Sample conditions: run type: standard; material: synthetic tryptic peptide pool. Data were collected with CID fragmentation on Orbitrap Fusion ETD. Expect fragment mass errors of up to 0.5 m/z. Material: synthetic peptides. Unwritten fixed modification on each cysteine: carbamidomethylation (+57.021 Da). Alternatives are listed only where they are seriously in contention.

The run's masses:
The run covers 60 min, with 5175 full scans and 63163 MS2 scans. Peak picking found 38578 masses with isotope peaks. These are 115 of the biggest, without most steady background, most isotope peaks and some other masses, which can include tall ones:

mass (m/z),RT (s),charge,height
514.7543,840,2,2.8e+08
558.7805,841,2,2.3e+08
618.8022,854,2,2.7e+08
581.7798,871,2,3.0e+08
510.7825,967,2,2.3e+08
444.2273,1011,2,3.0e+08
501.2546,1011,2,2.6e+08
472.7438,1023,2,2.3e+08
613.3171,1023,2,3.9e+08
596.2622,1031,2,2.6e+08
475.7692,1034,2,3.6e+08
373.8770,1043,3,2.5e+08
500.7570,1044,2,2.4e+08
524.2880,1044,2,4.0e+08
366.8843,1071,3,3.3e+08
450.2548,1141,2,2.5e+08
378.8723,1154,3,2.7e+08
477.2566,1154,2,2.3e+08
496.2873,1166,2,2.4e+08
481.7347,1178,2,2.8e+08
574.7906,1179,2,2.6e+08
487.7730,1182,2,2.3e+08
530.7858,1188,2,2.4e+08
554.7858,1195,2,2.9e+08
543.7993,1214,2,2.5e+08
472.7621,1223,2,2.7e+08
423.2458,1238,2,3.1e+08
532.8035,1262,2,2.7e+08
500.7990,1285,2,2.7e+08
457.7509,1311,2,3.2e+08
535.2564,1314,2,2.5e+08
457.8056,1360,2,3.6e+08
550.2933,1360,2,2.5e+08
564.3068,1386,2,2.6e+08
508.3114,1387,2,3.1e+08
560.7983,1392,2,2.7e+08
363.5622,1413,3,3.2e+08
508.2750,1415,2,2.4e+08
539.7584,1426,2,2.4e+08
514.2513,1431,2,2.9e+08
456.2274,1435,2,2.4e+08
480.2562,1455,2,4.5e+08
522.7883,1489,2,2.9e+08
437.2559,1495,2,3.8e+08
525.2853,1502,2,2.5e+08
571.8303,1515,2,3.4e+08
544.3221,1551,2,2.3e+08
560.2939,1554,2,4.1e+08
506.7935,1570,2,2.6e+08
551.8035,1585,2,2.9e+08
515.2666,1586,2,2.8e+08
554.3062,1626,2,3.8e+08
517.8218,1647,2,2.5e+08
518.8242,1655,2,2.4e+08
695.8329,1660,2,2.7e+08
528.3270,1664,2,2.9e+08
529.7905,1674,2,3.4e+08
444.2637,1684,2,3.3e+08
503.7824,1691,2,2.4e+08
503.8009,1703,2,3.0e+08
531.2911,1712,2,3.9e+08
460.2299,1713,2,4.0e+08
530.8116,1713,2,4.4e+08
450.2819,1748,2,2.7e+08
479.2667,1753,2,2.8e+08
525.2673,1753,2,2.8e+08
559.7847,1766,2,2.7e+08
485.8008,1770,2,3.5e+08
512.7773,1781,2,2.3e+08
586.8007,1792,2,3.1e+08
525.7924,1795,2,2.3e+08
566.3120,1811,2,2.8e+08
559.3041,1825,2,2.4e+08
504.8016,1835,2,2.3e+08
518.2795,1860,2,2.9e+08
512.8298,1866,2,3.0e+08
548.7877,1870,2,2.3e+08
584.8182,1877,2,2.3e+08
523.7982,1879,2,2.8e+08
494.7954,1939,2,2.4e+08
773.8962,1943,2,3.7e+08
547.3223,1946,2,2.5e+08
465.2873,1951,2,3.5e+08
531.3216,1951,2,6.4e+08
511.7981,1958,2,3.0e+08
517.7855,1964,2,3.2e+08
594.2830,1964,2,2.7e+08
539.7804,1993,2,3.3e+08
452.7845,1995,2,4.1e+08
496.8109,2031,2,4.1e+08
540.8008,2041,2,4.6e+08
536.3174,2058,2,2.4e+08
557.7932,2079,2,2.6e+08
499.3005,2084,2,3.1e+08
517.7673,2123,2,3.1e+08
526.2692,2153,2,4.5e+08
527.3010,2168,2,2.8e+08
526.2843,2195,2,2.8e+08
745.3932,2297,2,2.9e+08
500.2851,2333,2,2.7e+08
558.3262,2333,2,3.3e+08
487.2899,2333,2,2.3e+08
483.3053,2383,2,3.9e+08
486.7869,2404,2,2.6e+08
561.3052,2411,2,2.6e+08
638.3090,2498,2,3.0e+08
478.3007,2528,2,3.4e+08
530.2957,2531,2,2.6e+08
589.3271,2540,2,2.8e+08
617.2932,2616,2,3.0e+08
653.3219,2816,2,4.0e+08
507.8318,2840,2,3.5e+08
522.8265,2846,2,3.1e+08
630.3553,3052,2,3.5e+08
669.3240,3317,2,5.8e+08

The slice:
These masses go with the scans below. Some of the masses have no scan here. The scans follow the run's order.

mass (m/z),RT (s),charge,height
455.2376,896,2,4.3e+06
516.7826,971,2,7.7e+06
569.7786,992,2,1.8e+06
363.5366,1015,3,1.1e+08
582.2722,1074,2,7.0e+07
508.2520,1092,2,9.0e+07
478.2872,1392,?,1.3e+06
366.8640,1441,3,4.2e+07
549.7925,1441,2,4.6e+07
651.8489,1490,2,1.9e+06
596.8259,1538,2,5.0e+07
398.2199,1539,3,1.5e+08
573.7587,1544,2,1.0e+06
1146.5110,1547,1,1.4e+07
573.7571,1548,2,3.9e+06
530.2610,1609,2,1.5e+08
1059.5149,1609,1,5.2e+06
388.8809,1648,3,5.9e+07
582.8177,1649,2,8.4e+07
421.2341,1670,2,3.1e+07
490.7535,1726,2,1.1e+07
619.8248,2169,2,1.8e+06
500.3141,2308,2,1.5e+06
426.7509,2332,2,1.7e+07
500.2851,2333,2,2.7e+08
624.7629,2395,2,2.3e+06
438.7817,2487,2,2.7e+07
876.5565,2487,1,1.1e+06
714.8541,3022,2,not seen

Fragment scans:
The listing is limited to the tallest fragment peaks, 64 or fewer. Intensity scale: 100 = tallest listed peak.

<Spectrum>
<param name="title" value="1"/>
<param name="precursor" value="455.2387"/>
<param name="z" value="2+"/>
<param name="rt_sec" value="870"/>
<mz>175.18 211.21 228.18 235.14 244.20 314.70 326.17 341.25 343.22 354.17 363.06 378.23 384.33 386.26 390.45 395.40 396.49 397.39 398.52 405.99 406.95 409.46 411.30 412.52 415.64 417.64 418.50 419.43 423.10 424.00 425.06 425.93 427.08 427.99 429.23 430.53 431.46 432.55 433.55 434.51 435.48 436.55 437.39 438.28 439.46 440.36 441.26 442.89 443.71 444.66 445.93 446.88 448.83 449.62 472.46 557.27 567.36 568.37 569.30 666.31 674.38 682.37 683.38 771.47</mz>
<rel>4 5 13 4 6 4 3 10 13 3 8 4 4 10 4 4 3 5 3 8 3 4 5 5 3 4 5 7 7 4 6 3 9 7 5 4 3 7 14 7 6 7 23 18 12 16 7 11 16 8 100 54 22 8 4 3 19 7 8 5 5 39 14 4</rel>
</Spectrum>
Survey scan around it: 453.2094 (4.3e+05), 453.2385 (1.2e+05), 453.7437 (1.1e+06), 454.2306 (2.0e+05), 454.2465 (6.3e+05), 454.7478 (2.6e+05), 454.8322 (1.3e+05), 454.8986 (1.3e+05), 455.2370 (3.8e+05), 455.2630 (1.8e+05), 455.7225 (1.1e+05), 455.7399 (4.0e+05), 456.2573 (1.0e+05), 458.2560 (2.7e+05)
Assigned peaks:
211.21: b2-NH3
228.18: b2
244.20: y2
326.17: b3-NH3
341.25: y3
343.22: b3
405.99: y7++
440.36: b4
445.93: parent-H2O++
567.36: y5
568.37: y5 isotope
569.30: b5
666.31: b6
682.37: y6
683.38: y6 isotope
Candidates:
1. VQDPEPPK (prob. 0.99)

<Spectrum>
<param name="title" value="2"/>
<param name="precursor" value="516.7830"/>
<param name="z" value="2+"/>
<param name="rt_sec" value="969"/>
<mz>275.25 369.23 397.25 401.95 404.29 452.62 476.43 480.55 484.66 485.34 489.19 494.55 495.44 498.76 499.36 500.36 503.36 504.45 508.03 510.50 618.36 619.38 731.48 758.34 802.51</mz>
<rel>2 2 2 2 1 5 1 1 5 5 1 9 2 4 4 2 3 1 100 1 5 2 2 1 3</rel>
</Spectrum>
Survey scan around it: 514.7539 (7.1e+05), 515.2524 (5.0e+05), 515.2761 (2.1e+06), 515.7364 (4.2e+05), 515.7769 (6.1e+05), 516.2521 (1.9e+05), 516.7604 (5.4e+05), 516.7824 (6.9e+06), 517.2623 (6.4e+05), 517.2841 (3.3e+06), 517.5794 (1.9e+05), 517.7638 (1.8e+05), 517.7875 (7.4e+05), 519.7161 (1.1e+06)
Assigned peaks:
275.25: y2
397.25: b4-H2O
401.95: y7++
404.29: y3
485.34: y4-H2O
503.36: y4
504.45: y4 isotope
508.03: parent-H2O++
618.36: y5
619.38: y5 isotope
731.48: y6
758.34: b7
802.51: y7
Candidates:
1. ETAIDVEKK (prob. 0.99)

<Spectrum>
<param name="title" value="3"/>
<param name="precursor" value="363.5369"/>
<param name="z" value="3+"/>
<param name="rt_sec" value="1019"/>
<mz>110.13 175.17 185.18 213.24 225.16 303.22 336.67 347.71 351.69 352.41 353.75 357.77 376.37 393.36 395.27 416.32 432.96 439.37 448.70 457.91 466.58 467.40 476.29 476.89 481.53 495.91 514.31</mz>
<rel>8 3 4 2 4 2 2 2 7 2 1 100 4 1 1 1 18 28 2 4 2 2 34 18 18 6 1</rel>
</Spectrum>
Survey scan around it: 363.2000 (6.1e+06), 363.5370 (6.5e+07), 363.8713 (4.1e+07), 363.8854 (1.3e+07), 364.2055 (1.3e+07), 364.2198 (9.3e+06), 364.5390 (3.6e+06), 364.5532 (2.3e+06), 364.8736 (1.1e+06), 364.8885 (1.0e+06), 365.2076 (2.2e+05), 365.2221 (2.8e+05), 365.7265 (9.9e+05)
Assigned peaks:
175.17: y1
225.16: b2
357.77: parent-H2O+++
376.37: y6++
432.96: y7++
457.91: b8++
467.40: y8-H2O++
476.29: y8++
Candidates:
1. HSIGYSIRR (prob. 0.85)

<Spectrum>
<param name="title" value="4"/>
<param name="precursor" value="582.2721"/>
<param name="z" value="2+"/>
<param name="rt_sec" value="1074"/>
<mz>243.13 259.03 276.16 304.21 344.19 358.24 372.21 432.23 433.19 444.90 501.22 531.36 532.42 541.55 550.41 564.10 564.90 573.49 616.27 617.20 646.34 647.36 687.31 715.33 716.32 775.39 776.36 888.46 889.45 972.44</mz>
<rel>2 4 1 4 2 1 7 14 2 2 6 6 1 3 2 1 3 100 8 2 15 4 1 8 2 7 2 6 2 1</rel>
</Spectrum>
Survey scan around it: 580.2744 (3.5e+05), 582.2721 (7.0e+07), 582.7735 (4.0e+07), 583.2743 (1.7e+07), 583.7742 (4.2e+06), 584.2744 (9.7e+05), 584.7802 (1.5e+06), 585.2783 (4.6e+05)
Assigned peaks:
259.03: b2-NH3
276.16: b2
304.21: y2
372.21: b3-NH3
432.23: y3
433.19: y3 isotope
444.90: y7++
501.22: b4-NH3
531.36: y4
532.42: y4 isotope
573.49: parent-H2O++
616.27: b5-NH3
617.20: b5-NH3 isotope
646.34: y5
647.36: y5 isotope
715.33: b6-NH3
716.32: b6-NH3 isotope
775.39: y6
776.36: y6 isotope
888.46: y7
889.45: y7 isotope
972.44: b8-NH3
Candidates:
1. QM(ox)LEDVQER (prob. 0.99)

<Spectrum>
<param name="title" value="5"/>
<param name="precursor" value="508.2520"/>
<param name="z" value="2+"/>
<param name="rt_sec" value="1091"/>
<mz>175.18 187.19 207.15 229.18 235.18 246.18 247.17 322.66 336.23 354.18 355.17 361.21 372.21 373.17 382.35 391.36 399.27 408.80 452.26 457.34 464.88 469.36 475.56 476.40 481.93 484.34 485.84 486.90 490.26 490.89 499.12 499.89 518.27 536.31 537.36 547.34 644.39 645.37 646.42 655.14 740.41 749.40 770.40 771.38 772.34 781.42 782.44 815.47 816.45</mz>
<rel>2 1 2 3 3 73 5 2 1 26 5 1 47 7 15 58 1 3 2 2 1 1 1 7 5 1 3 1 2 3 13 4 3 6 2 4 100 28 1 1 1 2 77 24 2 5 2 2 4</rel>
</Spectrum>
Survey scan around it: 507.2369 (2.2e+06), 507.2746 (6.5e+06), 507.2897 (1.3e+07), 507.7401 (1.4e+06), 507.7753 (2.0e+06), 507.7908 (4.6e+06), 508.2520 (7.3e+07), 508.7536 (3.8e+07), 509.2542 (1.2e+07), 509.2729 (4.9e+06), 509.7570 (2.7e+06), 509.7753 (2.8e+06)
Assigned peaks:
175.18: y1
207.15: a2
229.18: y2-NH3
235.18: b2
246.18: y2
354.18: b3-H2O
361.21: y3
372.21: b3
373.17: b3 isotope
382.35: y7-H2O++
391.36: y7++
499.12: parent-H2O++
547.34: y5
644.39: y6
645.37: y6 isotope
770.40: b7
771.38: b7 isotope
781.42: y7
782.44: y7 isotope
Candidates:
1. SFHPSVDAR (prob. 0.99)

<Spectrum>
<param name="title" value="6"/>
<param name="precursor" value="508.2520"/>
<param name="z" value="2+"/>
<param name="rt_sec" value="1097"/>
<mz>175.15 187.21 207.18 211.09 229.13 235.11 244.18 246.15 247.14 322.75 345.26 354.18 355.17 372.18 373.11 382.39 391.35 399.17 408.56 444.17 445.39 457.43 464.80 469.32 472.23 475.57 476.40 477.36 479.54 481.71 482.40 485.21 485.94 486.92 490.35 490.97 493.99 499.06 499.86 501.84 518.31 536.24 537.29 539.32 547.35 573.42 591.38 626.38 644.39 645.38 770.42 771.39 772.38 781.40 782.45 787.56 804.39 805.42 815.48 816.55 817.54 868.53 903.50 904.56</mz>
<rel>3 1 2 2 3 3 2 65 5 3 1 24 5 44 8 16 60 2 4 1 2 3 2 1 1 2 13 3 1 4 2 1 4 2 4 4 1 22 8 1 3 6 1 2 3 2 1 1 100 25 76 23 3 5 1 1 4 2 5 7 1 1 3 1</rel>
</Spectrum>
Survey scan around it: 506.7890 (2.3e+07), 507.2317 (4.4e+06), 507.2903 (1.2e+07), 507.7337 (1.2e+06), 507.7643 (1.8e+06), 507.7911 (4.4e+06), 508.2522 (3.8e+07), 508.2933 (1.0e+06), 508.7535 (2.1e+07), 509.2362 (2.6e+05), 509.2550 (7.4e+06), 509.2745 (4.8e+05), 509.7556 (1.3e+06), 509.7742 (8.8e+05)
The same precursor as scan 5 and at about the same time. The peaks in common include that scan's b3, b7, y1, y2, y5, y6, y7 and y7++.
Assigned peaks:
175.15: y1
229.13: y2-NH3
235.11: b2
246.15: y2
322.75: y6++
354.18: b3-H2O
372.18: b3
373.11: b3 isotope
382.39: y7-H2O++
391.35: y7++
499.06: parent-H2O++
547.35: y5
644.39: y6
645.38: y6 isotope
770.42: b7
771.39: b7 isotope
781.40: y7
782.45: y7 isotope
Candidates:
1. SFHPSVDAR (prob. 0.99)

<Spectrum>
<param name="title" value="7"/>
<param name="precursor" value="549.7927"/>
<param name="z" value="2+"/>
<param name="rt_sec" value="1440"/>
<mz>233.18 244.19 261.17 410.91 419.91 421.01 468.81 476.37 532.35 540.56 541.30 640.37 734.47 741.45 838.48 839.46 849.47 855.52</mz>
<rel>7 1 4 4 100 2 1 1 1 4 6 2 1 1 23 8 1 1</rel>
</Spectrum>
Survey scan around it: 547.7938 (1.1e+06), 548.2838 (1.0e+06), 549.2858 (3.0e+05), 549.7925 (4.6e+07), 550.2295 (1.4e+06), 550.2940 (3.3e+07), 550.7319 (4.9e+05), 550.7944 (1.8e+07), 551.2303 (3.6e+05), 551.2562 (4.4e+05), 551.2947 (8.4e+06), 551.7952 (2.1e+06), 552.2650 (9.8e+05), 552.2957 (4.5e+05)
Assigned peaks:
233.18: a2
244.19: y2
261.17: b2
410.91: y7-H2O++
419.91: y7++
838.48: y7
839.46: y7 isotope
855.52: b7
Candidates:
1. FLPTVCHPK (prob. 0.98)

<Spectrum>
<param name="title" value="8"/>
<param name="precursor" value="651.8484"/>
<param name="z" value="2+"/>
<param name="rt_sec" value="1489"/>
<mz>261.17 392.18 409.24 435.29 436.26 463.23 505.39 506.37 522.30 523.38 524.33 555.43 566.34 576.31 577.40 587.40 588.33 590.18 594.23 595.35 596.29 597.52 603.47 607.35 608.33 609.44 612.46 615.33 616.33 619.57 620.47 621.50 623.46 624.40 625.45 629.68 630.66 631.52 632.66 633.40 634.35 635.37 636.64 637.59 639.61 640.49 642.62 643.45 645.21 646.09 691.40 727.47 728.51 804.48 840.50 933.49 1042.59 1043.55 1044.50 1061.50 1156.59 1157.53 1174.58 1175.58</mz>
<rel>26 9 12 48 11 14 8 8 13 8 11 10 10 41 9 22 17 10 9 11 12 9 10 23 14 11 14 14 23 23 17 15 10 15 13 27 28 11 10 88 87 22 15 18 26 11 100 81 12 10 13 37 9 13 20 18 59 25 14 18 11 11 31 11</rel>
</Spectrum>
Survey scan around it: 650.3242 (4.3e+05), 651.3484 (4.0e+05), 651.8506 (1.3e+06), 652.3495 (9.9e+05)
Assigned peaks:
261.17: y2
463.23: y4
576.31: y5
577.40: y5 isotope
595.35: b5-NH3
612.46: b5
642.62: parent-H2O++
691.40: y6
727.47: b6
728.51: b6 isotope
804.48: y7
840.50: b7
933.49: y8
1042.59: b9
1061.50: y9
1156.59: b10
1174.58: y10
1175.58: y10 isotope
Candidates:
1. KLQELDISDNK (prob. 0.99)

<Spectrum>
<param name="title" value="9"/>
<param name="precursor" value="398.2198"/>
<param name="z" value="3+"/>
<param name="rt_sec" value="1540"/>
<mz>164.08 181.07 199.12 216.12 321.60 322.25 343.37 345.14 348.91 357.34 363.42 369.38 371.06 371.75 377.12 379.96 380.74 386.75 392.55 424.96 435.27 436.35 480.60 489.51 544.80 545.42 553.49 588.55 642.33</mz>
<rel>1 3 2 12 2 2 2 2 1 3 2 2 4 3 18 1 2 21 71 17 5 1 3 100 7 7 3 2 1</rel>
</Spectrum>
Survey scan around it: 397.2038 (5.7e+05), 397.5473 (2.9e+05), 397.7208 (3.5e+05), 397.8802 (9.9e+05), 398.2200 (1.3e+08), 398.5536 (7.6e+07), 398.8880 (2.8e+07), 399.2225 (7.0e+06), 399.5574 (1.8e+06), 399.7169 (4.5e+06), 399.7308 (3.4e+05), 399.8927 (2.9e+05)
Assigned peaks:
199.12: b2-NH3
216.12: b2
345.14: b3
392.55: parent-H2O+++
424.96: y6++
489.51: y7++
553.49: y8++
Candidates:
1. SQEYRIQLR (prob. 0.85)

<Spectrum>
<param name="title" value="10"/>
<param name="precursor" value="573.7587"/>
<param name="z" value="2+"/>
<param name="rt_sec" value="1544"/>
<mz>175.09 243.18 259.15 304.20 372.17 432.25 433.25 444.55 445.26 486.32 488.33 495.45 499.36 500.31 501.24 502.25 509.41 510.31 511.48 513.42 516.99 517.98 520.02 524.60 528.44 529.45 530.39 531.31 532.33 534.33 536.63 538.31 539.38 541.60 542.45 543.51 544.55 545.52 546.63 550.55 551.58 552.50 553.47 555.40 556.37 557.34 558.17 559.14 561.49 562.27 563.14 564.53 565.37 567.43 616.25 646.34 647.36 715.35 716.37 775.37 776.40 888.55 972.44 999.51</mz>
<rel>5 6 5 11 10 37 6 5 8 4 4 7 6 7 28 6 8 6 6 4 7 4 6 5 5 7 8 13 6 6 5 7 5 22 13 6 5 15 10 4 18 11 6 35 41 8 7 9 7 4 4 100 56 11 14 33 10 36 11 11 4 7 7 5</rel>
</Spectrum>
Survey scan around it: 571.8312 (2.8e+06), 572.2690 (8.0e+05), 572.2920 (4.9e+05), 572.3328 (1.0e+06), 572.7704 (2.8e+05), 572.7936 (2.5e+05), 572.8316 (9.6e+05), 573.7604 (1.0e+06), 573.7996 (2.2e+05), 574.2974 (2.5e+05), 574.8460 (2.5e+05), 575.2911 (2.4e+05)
Against scan 4, this peptide measures about 17.03 Da lighter. Shared peaks include that scan's y2, y3, y4, y5, y6 and y7. Moved by the same mass: scan 4's b2 to 259.15.
Assigned peaks:
175.09: y1
259.15: b2
304.20: y2
372.17: b3
432.25: y3
433.25: y3 isotope
501.24: b4
502.25: b4 isotope
531.31: y4
532.33: y4 isotope
564.53: parent-H2O++
616.25: b5
646.34: y5
647.36: y5 isotope
715.35: b6
716.37: b6 isotope
775.37: y6
776.40: y6 isotope
888.55: y7
972.44: b8
Candidates:
1. (pyro)-QM(ox)LEDVQER (prob. 0.99)

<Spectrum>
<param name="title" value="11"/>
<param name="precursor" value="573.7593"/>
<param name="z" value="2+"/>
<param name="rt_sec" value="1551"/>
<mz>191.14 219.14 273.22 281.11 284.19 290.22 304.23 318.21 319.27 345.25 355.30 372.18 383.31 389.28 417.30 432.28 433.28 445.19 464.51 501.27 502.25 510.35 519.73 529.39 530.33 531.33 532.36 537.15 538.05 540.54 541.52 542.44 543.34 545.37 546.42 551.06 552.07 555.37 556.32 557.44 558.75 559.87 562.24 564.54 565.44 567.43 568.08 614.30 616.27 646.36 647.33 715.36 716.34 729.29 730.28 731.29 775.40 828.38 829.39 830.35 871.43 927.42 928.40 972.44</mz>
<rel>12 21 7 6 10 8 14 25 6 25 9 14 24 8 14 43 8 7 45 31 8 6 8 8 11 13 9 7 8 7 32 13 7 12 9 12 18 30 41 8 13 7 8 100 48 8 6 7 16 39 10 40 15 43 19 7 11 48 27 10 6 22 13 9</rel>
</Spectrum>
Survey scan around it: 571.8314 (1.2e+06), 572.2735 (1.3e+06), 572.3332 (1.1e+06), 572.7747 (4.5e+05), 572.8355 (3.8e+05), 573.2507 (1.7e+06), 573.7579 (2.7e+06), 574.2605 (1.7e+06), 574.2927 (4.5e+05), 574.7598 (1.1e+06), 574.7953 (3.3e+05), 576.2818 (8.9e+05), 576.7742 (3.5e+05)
Same precursor as scan 10 and at about the same time. The peaks in common include that scan's b5, b6, b8, y2, y3, y4, y5 and y6.
Assigned peaks:
304.23: y2
355.30: b3-NH3
372.18: b3
432.28: y3
433.28: y3 isotope
501.27: b4
502.25: b4 isotope
531.33: y4
564.54: parent-H2O++
616.27: b5
646.36: y5
647.33: y5 isotope
715.36: b6
716.34: b6 isotope
775.40: y6
871.43: y7-NH3
972.44: b8
Candidates:
1. (pyro)-QM(ox)LEDVQER (prob. 0.99)

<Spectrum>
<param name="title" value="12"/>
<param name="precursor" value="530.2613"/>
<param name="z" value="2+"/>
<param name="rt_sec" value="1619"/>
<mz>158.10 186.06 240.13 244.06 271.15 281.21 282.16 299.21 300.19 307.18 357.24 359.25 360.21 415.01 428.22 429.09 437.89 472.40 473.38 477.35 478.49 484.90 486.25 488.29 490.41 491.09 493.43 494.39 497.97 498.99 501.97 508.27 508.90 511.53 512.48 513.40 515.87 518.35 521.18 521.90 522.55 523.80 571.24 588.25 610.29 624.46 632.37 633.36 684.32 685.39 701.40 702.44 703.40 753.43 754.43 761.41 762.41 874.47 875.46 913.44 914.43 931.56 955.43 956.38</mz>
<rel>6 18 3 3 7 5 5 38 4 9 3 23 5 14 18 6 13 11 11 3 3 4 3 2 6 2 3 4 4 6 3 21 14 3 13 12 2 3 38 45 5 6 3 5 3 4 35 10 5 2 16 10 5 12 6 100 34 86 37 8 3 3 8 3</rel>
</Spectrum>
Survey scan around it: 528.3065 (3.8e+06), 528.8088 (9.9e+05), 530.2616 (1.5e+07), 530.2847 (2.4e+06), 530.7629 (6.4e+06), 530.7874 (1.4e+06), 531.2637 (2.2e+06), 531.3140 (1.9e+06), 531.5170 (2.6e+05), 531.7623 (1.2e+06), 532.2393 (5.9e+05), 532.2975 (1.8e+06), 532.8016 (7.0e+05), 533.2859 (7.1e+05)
Assigned peaks:
158.10: a2
186.06: b2
271.15: a3
281.21: b3-H2O
282.16: b3-NH3
299.21: b3
359.25: y3
360.21: y3 isotope
428.22: b4
429.09: b4 isotope
437.89: y7++
472.40: y4
521.18: parent-H2O++
571.24: b5-NH3
588.25: b5
632.37: y5
633.36: y5 isotope
684.32: b6-NH3
685.39: b6-NH3 isotope
701.40: b6
761.41: y6
762.41: y6 isotope
874.47: y7
875.46: y7 isotope
913.44: b8
914.43: b8 isotope
Candidates:
1. NALECLPDK (prob. 0.99)

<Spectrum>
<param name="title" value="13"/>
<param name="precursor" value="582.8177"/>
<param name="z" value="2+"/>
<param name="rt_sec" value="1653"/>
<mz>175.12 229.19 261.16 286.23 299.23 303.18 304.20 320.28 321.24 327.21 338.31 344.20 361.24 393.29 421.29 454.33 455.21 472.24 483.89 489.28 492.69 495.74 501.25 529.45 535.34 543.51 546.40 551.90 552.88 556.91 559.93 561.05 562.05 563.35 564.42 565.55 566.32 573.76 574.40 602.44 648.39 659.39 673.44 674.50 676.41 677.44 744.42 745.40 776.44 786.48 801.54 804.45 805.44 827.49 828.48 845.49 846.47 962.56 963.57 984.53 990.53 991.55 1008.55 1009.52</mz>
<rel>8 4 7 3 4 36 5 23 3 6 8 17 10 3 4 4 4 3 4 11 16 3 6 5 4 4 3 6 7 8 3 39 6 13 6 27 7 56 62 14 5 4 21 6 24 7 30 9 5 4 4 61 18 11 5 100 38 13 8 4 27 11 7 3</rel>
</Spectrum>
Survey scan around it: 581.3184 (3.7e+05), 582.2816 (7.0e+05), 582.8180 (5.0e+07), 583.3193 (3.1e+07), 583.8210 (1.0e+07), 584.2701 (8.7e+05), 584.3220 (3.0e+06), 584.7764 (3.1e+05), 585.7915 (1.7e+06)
Assigned peaks:
175.12: y1
303.18: b2-NH3
320.28: b2
344.20: y2-NH3
361.24: y2
393.29: a3
421.29: b3
472.24: y3-NH3
489.28: y3
535.34: a5
546.40: b5-NH3
563.35: b5
564.42: b5 isotope
573.76: parent-H2O++
602.44: y4
648.39: a6
659.39: b6-NH3
673.44: y5
674.50: y5 isotope
676.41: b6
677.44: b6 isotope
744.42: y6
745.40: y6 isotope
776.44: a7
786.48: b7-H2O
804.45: b7
805.44: b7 isotope
827.49: y7-H2O
845.49: y7
846.47: y7 isotope
962.56: a8
984.53: y8-NH3
990.53: b8
991.55: b8 isotope
Candidates:
1. YRTAALQWR (prob. 0.99)

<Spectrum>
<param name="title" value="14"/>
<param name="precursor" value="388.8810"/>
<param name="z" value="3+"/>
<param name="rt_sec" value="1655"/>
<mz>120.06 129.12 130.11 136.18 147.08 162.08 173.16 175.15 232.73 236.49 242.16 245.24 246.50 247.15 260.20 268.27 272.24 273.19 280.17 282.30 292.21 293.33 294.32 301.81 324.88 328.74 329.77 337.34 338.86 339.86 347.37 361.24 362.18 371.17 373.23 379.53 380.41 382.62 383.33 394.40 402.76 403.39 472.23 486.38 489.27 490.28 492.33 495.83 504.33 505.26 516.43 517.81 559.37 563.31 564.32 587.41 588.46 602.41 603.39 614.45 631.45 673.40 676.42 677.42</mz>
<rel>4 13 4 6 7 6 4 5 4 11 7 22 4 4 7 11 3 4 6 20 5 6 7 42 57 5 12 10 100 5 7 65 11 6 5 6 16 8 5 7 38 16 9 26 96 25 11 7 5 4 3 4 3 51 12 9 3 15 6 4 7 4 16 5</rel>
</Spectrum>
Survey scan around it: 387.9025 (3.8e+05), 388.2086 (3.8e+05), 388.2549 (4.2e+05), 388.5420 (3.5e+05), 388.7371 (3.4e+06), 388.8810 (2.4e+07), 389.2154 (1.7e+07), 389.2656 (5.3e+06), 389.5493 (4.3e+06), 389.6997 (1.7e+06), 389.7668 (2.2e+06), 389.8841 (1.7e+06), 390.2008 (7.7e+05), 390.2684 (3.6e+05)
Same neutral mass as scan 13, in a different charge state and at about the same time. Recurring here: that scan's b5, b6, y1, y2, y3, y4 and y5.
Assigned peaks:
175.15: y1
245.24: y3++
282.30: b5++
292.21: a2
301.81: y4++
329.77: b6-H2O++
337.34: y5++
338.86: b6++
361.24: y2
362.18: y2 isotope
402.76: b7++
472.23: y3-NH3
489.27: y3
490.28: y3 isotope
492.33: b4
495.83: b8++
563.31: b5
564.32: b5 isotope
602.41: y4
603.39: y4 isotope
673.40: y5
676.42: b6
677.42: b6 isotope
Candidates:
1. YRTAALQWR (prob. 0.95)

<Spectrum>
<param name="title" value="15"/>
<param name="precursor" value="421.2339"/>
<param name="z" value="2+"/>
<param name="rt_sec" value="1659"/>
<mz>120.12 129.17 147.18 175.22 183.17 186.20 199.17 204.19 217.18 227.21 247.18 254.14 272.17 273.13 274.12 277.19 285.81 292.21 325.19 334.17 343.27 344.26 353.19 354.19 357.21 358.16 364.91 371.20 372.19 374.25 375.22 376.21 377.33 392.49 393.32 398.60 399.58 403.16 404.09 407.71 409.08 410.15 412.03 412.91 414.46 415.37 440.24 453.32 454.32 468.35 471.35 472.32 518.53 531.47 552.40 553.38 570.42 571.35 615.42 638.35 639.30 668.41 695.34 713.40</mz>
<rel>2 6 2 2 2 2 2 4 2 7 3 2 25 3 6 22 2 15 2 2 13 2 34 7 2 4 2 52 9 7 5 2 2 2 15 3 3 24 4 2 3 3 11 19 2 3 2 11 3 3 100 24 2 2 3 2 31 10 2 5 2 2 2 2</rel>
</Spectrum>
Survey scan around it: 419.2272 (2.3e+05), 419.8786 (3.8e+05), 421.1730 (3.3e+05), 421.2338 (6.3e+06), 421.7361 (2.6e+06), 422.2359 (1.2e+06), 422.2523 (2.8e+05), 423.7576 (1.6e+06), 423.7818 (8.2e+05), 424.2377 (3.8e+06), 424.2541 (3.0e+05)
Assigned peaks:
272.17: y2
353.19: y3-H2O
371.20: y3
372.19: y3 isotope
374.25: b3
453.32: b4-H2O
454.32: b4-H2O isotope
468.35: y4
471.35: b4
472.32: b4 isotope
552.40: b5-H2O
570.42: b5
571.35: b5 isotope
Candidates:
1. EMIPVPR (prob. 0.45)

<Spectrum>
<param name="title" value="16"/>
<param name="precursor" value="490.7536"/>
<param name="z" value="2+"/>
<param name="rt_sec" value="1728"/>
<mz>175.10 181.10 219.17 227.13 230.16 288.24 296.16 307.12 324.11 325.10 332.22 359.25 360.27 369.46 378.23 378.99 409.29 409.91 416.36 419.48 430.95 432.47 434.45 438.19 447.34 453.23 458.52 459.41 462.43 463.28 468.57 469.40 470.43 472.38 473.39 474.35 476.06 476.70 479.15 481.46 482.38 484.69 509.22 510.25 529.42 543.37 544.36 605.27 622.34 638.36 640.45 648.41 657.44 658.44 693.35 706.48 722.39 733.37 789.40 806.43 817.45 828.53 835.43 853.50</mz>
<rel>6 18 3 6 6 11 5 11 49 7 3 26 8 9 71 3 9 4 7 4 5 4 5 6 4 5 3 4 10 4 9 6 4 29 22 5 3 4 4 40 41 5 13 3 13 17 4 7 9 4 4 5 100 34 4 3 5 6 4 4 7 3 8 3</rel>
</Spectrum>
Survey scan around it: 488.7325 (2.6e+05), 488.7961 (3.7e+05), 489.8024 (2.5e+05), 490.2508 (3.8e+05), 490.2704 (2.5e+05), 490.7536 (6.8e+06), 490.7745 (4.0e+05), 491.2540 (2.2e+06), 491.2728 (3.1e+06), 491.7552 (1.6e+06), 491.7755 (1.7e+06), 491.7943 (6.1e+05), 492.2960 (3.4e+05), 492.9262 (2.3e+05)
Assigned peaks:
175.10: y1
288.24: y2
296.16: a2
307.12: b2-NH3
324.11: b2
359.25: y3
360.27: y3 isotope
409.29: y7++
438.19: b3
472.38: y4
481.46: parent-H2O++
509.22: b4
510.25: b4 isotope
543.37: y5
544.36: y5 isotope
605.27: b5-NH3
622.34: b5
640.45: y6-NH3
657.44: y6
658.44: y6 isotope
693.35: b6
789.40: b7-NH3
806.43: b7
817.45: y7
Candidates:
1. YCNALALR (prob. 0.99)

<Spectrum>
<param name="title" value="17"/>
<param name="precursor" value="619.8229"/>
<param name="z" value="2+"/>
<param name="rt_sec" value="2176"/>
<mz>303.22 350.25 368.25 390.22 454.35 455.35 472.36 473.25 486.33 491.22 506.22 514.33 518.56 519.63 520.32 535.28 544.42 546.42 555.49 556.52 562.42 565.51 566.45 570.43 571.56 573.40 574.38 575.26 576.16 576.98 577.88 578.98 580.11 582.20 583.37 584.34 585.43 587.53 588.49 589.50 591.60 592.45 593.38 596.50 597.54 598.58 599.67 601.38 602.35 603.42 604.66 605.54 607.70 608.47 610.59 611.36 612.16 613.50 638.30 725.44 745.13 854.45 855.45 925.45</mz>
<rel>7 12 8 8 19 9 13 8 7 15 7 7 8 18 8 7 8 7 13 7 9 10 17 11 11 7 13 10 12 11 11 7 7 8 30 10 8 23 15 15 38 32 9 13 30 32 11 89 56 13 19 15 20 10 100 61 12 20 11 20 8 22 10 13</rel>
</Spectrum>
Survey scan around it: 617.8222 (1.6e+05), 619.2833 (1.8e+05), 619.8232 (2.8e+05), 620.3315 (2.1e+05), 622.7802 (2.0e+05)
Assigned peaks:
368.25: b4-NH3
390.22: y3
486.33: a5
491.22: y4
514.33: b5
573.40: a6
583.37: b6-H2O
584.34: b6-H2O isotope
601.38: b6
610.59: parent-H2O++
638.30: y5
725.44: y6
854.45: y7
855.45: y7 isotope
925.45: y8
Candidates:
1. LSLAESFTNTR (prob. 0.99)

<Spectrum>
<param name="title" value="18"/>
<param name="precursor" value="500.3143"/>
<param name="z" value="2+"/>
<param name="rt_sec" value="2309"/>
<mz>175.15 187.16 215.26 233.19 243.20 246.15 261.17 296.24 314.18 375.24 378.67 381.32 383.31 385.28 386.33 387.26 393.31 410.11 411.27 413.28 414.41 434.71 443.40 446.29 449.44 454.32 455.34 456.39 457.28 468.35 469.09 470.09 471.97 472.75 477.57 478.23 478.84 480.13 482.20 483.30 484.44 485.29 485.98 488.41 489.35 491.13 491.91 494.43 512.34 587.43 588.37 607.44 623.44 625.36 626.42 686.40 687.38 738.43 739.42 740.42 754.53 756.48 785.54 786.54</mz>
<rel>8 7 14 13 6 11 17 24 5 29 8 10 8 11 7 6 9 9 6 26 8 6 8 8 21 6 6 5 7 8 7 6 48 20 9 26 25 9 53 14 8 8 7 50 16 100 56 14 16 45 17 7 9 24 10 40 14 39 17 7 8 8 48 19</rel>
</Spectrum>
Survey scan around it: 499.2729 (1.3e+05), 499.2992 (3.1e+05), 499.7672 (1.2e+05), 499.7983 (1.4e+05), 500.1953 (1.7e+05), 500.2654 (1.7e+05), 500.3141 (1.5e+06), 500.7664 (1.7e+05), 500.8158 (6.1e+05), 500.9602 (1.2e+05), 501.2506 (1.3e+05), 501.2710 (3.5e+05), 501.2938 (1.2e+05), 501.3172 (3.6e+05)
Assigned peaks:
175.15: y1
187.16: a2
215.26: b2
246.15: y2
296.24: b3-H2O
314.18: b3
375.24: y3
393.31: y7++
413.28: b4
414.41: b4 isotope
488.41: y4
489.35: y4 isotope
491.13: parent-H2O++
494.43: b5-H2O
512.34: b5
587.43: y5
588.37: y5 isotope
607.44: b6-H2O
625.36: b6
626.42: b6 isotope
686.40: y6
687.38: y6 isotope
754.53: b7
785.54: y7
786.54: y7 isotope
Candidates:
1. LTVVVLEAR (prob. 0.99)

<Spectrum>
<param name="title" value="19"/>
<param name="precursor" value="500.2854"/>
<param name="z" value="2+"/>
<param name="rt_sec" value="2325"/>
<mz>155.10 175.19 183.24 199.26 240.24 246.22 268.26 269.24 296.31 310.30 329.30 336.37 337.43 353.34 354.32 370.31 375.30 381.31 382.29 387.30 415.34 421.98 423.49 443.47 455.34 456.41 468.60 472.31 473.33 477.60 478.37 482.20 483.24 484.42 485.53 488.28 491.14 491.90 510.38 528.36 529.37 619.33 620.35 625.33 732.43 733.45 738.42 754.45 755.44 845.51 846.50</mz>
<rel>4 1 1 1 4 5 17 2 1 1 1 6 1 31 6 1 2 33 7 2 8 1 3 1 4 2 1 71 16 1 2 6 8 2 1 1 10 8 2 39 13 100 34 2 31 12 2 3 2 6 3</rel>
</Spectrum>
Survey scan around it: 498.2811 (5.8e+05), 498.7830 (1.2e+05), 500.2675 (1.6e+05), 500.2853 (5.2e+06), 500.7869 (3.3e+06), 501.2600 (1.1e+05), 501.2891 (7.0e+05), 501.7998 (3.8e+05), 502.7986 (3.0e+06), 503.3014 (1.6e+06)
Assigned peaks: no ion series assigned
Candidates: no peptide assigned

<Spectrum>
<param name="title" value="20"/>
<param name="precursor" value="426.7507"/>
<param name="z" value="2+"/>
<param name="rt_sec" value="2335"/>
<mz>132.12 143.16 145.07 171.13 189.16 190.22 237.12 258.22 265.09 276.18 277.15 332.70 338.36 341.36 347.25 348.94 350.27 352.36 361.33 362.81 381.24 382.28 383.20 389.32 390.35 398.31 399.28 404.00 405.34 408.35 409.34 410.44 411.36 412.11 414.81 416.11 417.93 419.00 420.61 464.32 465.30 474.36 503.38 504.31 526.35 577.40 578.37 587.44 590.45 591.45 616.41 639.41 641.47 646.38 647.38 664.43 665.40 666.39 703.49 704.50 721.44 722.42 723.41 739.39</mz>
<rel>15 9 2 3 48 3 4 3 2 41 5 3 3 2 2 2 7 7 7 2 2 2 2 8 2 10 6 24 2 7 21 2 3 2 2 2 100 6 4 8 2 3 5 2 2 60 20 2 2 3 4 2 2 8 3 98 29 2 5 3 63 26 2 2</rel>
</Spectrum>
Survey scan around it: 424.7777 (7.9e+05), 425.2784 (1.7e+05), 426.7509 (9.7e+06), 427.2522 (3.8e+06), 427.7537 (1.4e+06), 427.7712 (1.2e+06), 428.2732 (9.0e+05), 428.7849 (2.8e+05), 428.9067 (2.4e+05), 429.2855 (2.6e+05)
Assigned peaks:
132.12: y1
171.13: y2-H2O
189.16: y2
237.12: b2
258.22: y3-H2O
276.18: y3
350.27: b3
389.32: y4
390.35: y4 isotope
417.93: parent-H2O++
464.32: b4
465.30: b4 isotope
503.38: y5
504.31: y5 isotope
577.40: b5
578.37: b5 isotope
616.41: y6
646.38: b6-H2O
664.43: b6
665.40: b6 isotope
703.49: b7-H2O
721.44: b7
722.42: b7 isotope
Candidates:
1. VHINISGL (prob. 0.99)

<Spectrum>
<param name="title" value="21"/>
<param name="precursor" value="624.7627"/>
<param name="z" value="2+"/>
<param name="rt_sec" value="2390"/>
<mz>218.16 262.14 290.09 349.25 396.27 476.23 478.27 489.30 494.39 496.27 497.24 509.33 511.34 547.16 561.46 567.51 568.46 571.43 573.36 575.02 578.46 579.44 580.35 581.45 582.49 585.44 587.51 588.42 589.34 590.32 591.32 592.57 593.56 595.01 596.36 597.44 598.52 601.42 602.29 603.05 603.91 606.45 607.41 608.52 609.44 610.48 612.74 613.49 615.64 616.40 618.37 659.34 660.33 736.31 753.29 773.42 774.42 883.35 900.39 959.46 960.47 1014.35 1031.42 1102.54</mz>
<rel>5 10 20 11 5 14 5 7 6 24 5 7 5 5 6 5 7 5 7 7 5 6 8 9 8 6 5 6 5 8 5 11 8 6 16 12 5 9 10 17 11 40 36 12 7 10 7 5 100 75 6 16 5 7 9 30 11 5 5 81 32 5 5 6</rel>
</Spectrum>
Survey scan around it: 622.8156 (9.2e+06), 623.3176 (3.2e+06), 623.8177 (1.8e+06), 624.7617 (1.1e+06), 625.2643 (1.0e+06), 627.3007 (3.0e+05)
Assigned peaks:
218.16: y2
262.14: a2
290.09: b2
349.25: y3
476.23: b3
478.27: y4-H2O
496.27: y4
497.24: y4 isotope
590.32: b4
615.64: parent-H2O++
659.34: y5
660.33: y5 isotope
736.31: b5-NH3
753.29: b5
773.42: y6
774.42: y6 isotope
883.35: b6-NH3
900.39: b6
959.46: y7
960.47: y7 isotope
1014.35: b7-NH3
1031.42: b7
1102.54: b8
Candidates:
1. CEWNYFMAK (prob. 0.99)

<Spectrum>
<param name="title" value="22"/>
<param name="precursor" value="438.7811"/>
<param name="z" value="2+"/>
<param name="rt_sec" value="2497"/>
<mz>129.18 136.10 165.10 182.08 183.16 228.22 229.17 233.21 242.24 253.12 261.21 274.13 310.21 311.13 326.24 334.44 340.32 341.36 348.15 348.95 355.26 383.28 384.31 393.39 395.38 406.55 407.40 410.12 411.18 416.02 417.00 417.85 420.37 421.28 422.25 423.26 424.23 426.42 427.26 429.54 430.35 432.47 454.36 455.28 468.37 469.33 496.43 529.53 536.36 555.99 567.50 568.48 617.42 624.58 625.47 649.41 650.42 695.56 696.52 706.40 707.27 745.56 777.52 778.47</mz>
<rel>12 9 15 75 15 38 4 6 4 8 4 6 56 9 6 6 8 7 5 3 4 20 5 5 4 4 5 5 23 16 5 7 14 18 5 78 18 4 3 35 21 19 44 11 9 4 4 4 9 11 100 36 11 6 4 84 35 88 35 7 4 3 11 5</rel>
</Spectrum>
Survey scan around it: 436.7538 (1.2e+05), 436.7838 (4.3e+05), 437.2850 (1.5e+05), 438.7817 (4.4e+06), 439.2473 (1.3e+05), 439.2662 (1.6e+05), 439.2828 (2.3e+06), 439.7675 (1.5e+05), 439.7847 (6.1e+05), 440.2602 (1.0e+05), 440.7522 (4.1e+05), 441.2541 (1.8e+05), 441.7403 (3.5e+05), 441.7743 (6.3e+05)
Assigned peaks:
136.10: imm. Y
165.10: y1-NH3
182.08: y1
228.22: b2
253.12: y2
310.21: y3
423.26: y4
424.23: y4 isotope
426.42: a4
429.54: parent-H2O++
454.36: b4
455.28: b4 isotope
536.36: y5
567.50: b5
568.48: b5 isotope
624.58: b6
649.41: y6
650.42: y6 isotope
695.56: b7
696.52: b7 isotope
777.52: y7
778.47: y7 isotope
Candidates:
1. VKLLIGAY (prob. 0.99)

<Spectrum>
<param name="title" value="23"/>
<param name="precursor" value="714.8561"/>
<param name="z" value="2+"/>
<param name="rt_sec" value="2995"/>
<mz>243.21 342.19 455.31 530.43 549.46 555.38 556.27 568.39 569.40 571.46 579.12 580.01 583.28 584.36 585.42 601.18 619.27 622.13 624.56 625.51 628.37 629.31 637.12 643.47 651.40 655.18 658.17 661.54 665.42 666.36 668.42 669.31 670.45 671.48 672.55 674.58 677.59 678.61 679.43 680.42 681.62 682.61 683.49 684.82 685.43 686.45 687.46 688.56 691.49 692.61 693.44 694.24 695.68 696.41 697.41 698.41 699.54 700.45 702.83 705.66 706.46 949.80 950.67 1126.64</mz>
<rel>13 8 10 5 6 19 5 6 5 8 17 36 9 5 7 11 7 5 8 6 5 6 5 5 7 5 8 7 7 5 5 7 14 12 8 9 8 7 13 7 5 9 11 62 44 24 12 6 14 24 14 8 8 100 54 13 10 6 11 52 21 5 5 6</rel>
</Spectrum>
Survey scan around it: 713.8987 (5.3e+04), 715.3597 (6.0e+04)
Assigned peaks: no ion series assigned
Candidates: no peptide assigned

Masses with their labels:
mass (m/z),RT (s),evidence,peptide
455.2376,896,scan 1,VQDPEPPK
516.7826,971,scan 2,ETAIDVEKK
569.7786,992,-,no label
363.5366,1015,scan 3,HSIGYSIRR
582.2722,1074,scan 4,QM(ox)LEDVQER
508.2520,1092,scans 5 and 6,SFHPSVDAR
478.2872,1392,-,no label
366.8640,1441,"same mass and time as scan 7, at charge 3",FLPTVCHPK
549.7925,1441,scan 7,FLPTVCHPK
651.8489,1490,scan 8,KLQELDISDNK
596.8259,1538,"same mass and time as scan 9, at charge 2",SQEYRIQLR
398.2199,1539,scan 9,SQEYRIQLR
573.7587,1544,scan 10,(pyro)-QM(ox)LEDVQER
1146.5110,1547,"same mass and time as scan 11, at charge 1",(pyro)-QM(ox)LEDVQER
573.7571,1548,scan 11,(pyro)-QM(ox)LEDVQER
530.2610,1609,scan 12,NALECLPDK
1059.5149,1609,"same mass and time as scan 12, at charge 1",NALECLPDK
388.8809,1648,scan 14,YRTAALQWR
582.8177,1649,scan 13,YRTAALQWR
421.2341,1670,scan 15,EMIPVPR (only a guess)
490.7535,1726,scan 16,YCNALALR
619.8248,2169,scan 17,LSLAESFTNTR
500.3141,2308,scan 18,LTVVVLEAR
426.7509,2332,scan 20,VHINISGL
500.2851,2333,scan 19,no label
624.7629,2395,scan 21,CEWNYFMAK
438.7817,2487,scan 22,VKLLIGAY
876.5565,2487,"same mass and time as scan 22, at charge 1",VKLLIGAY
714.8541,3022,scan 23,no label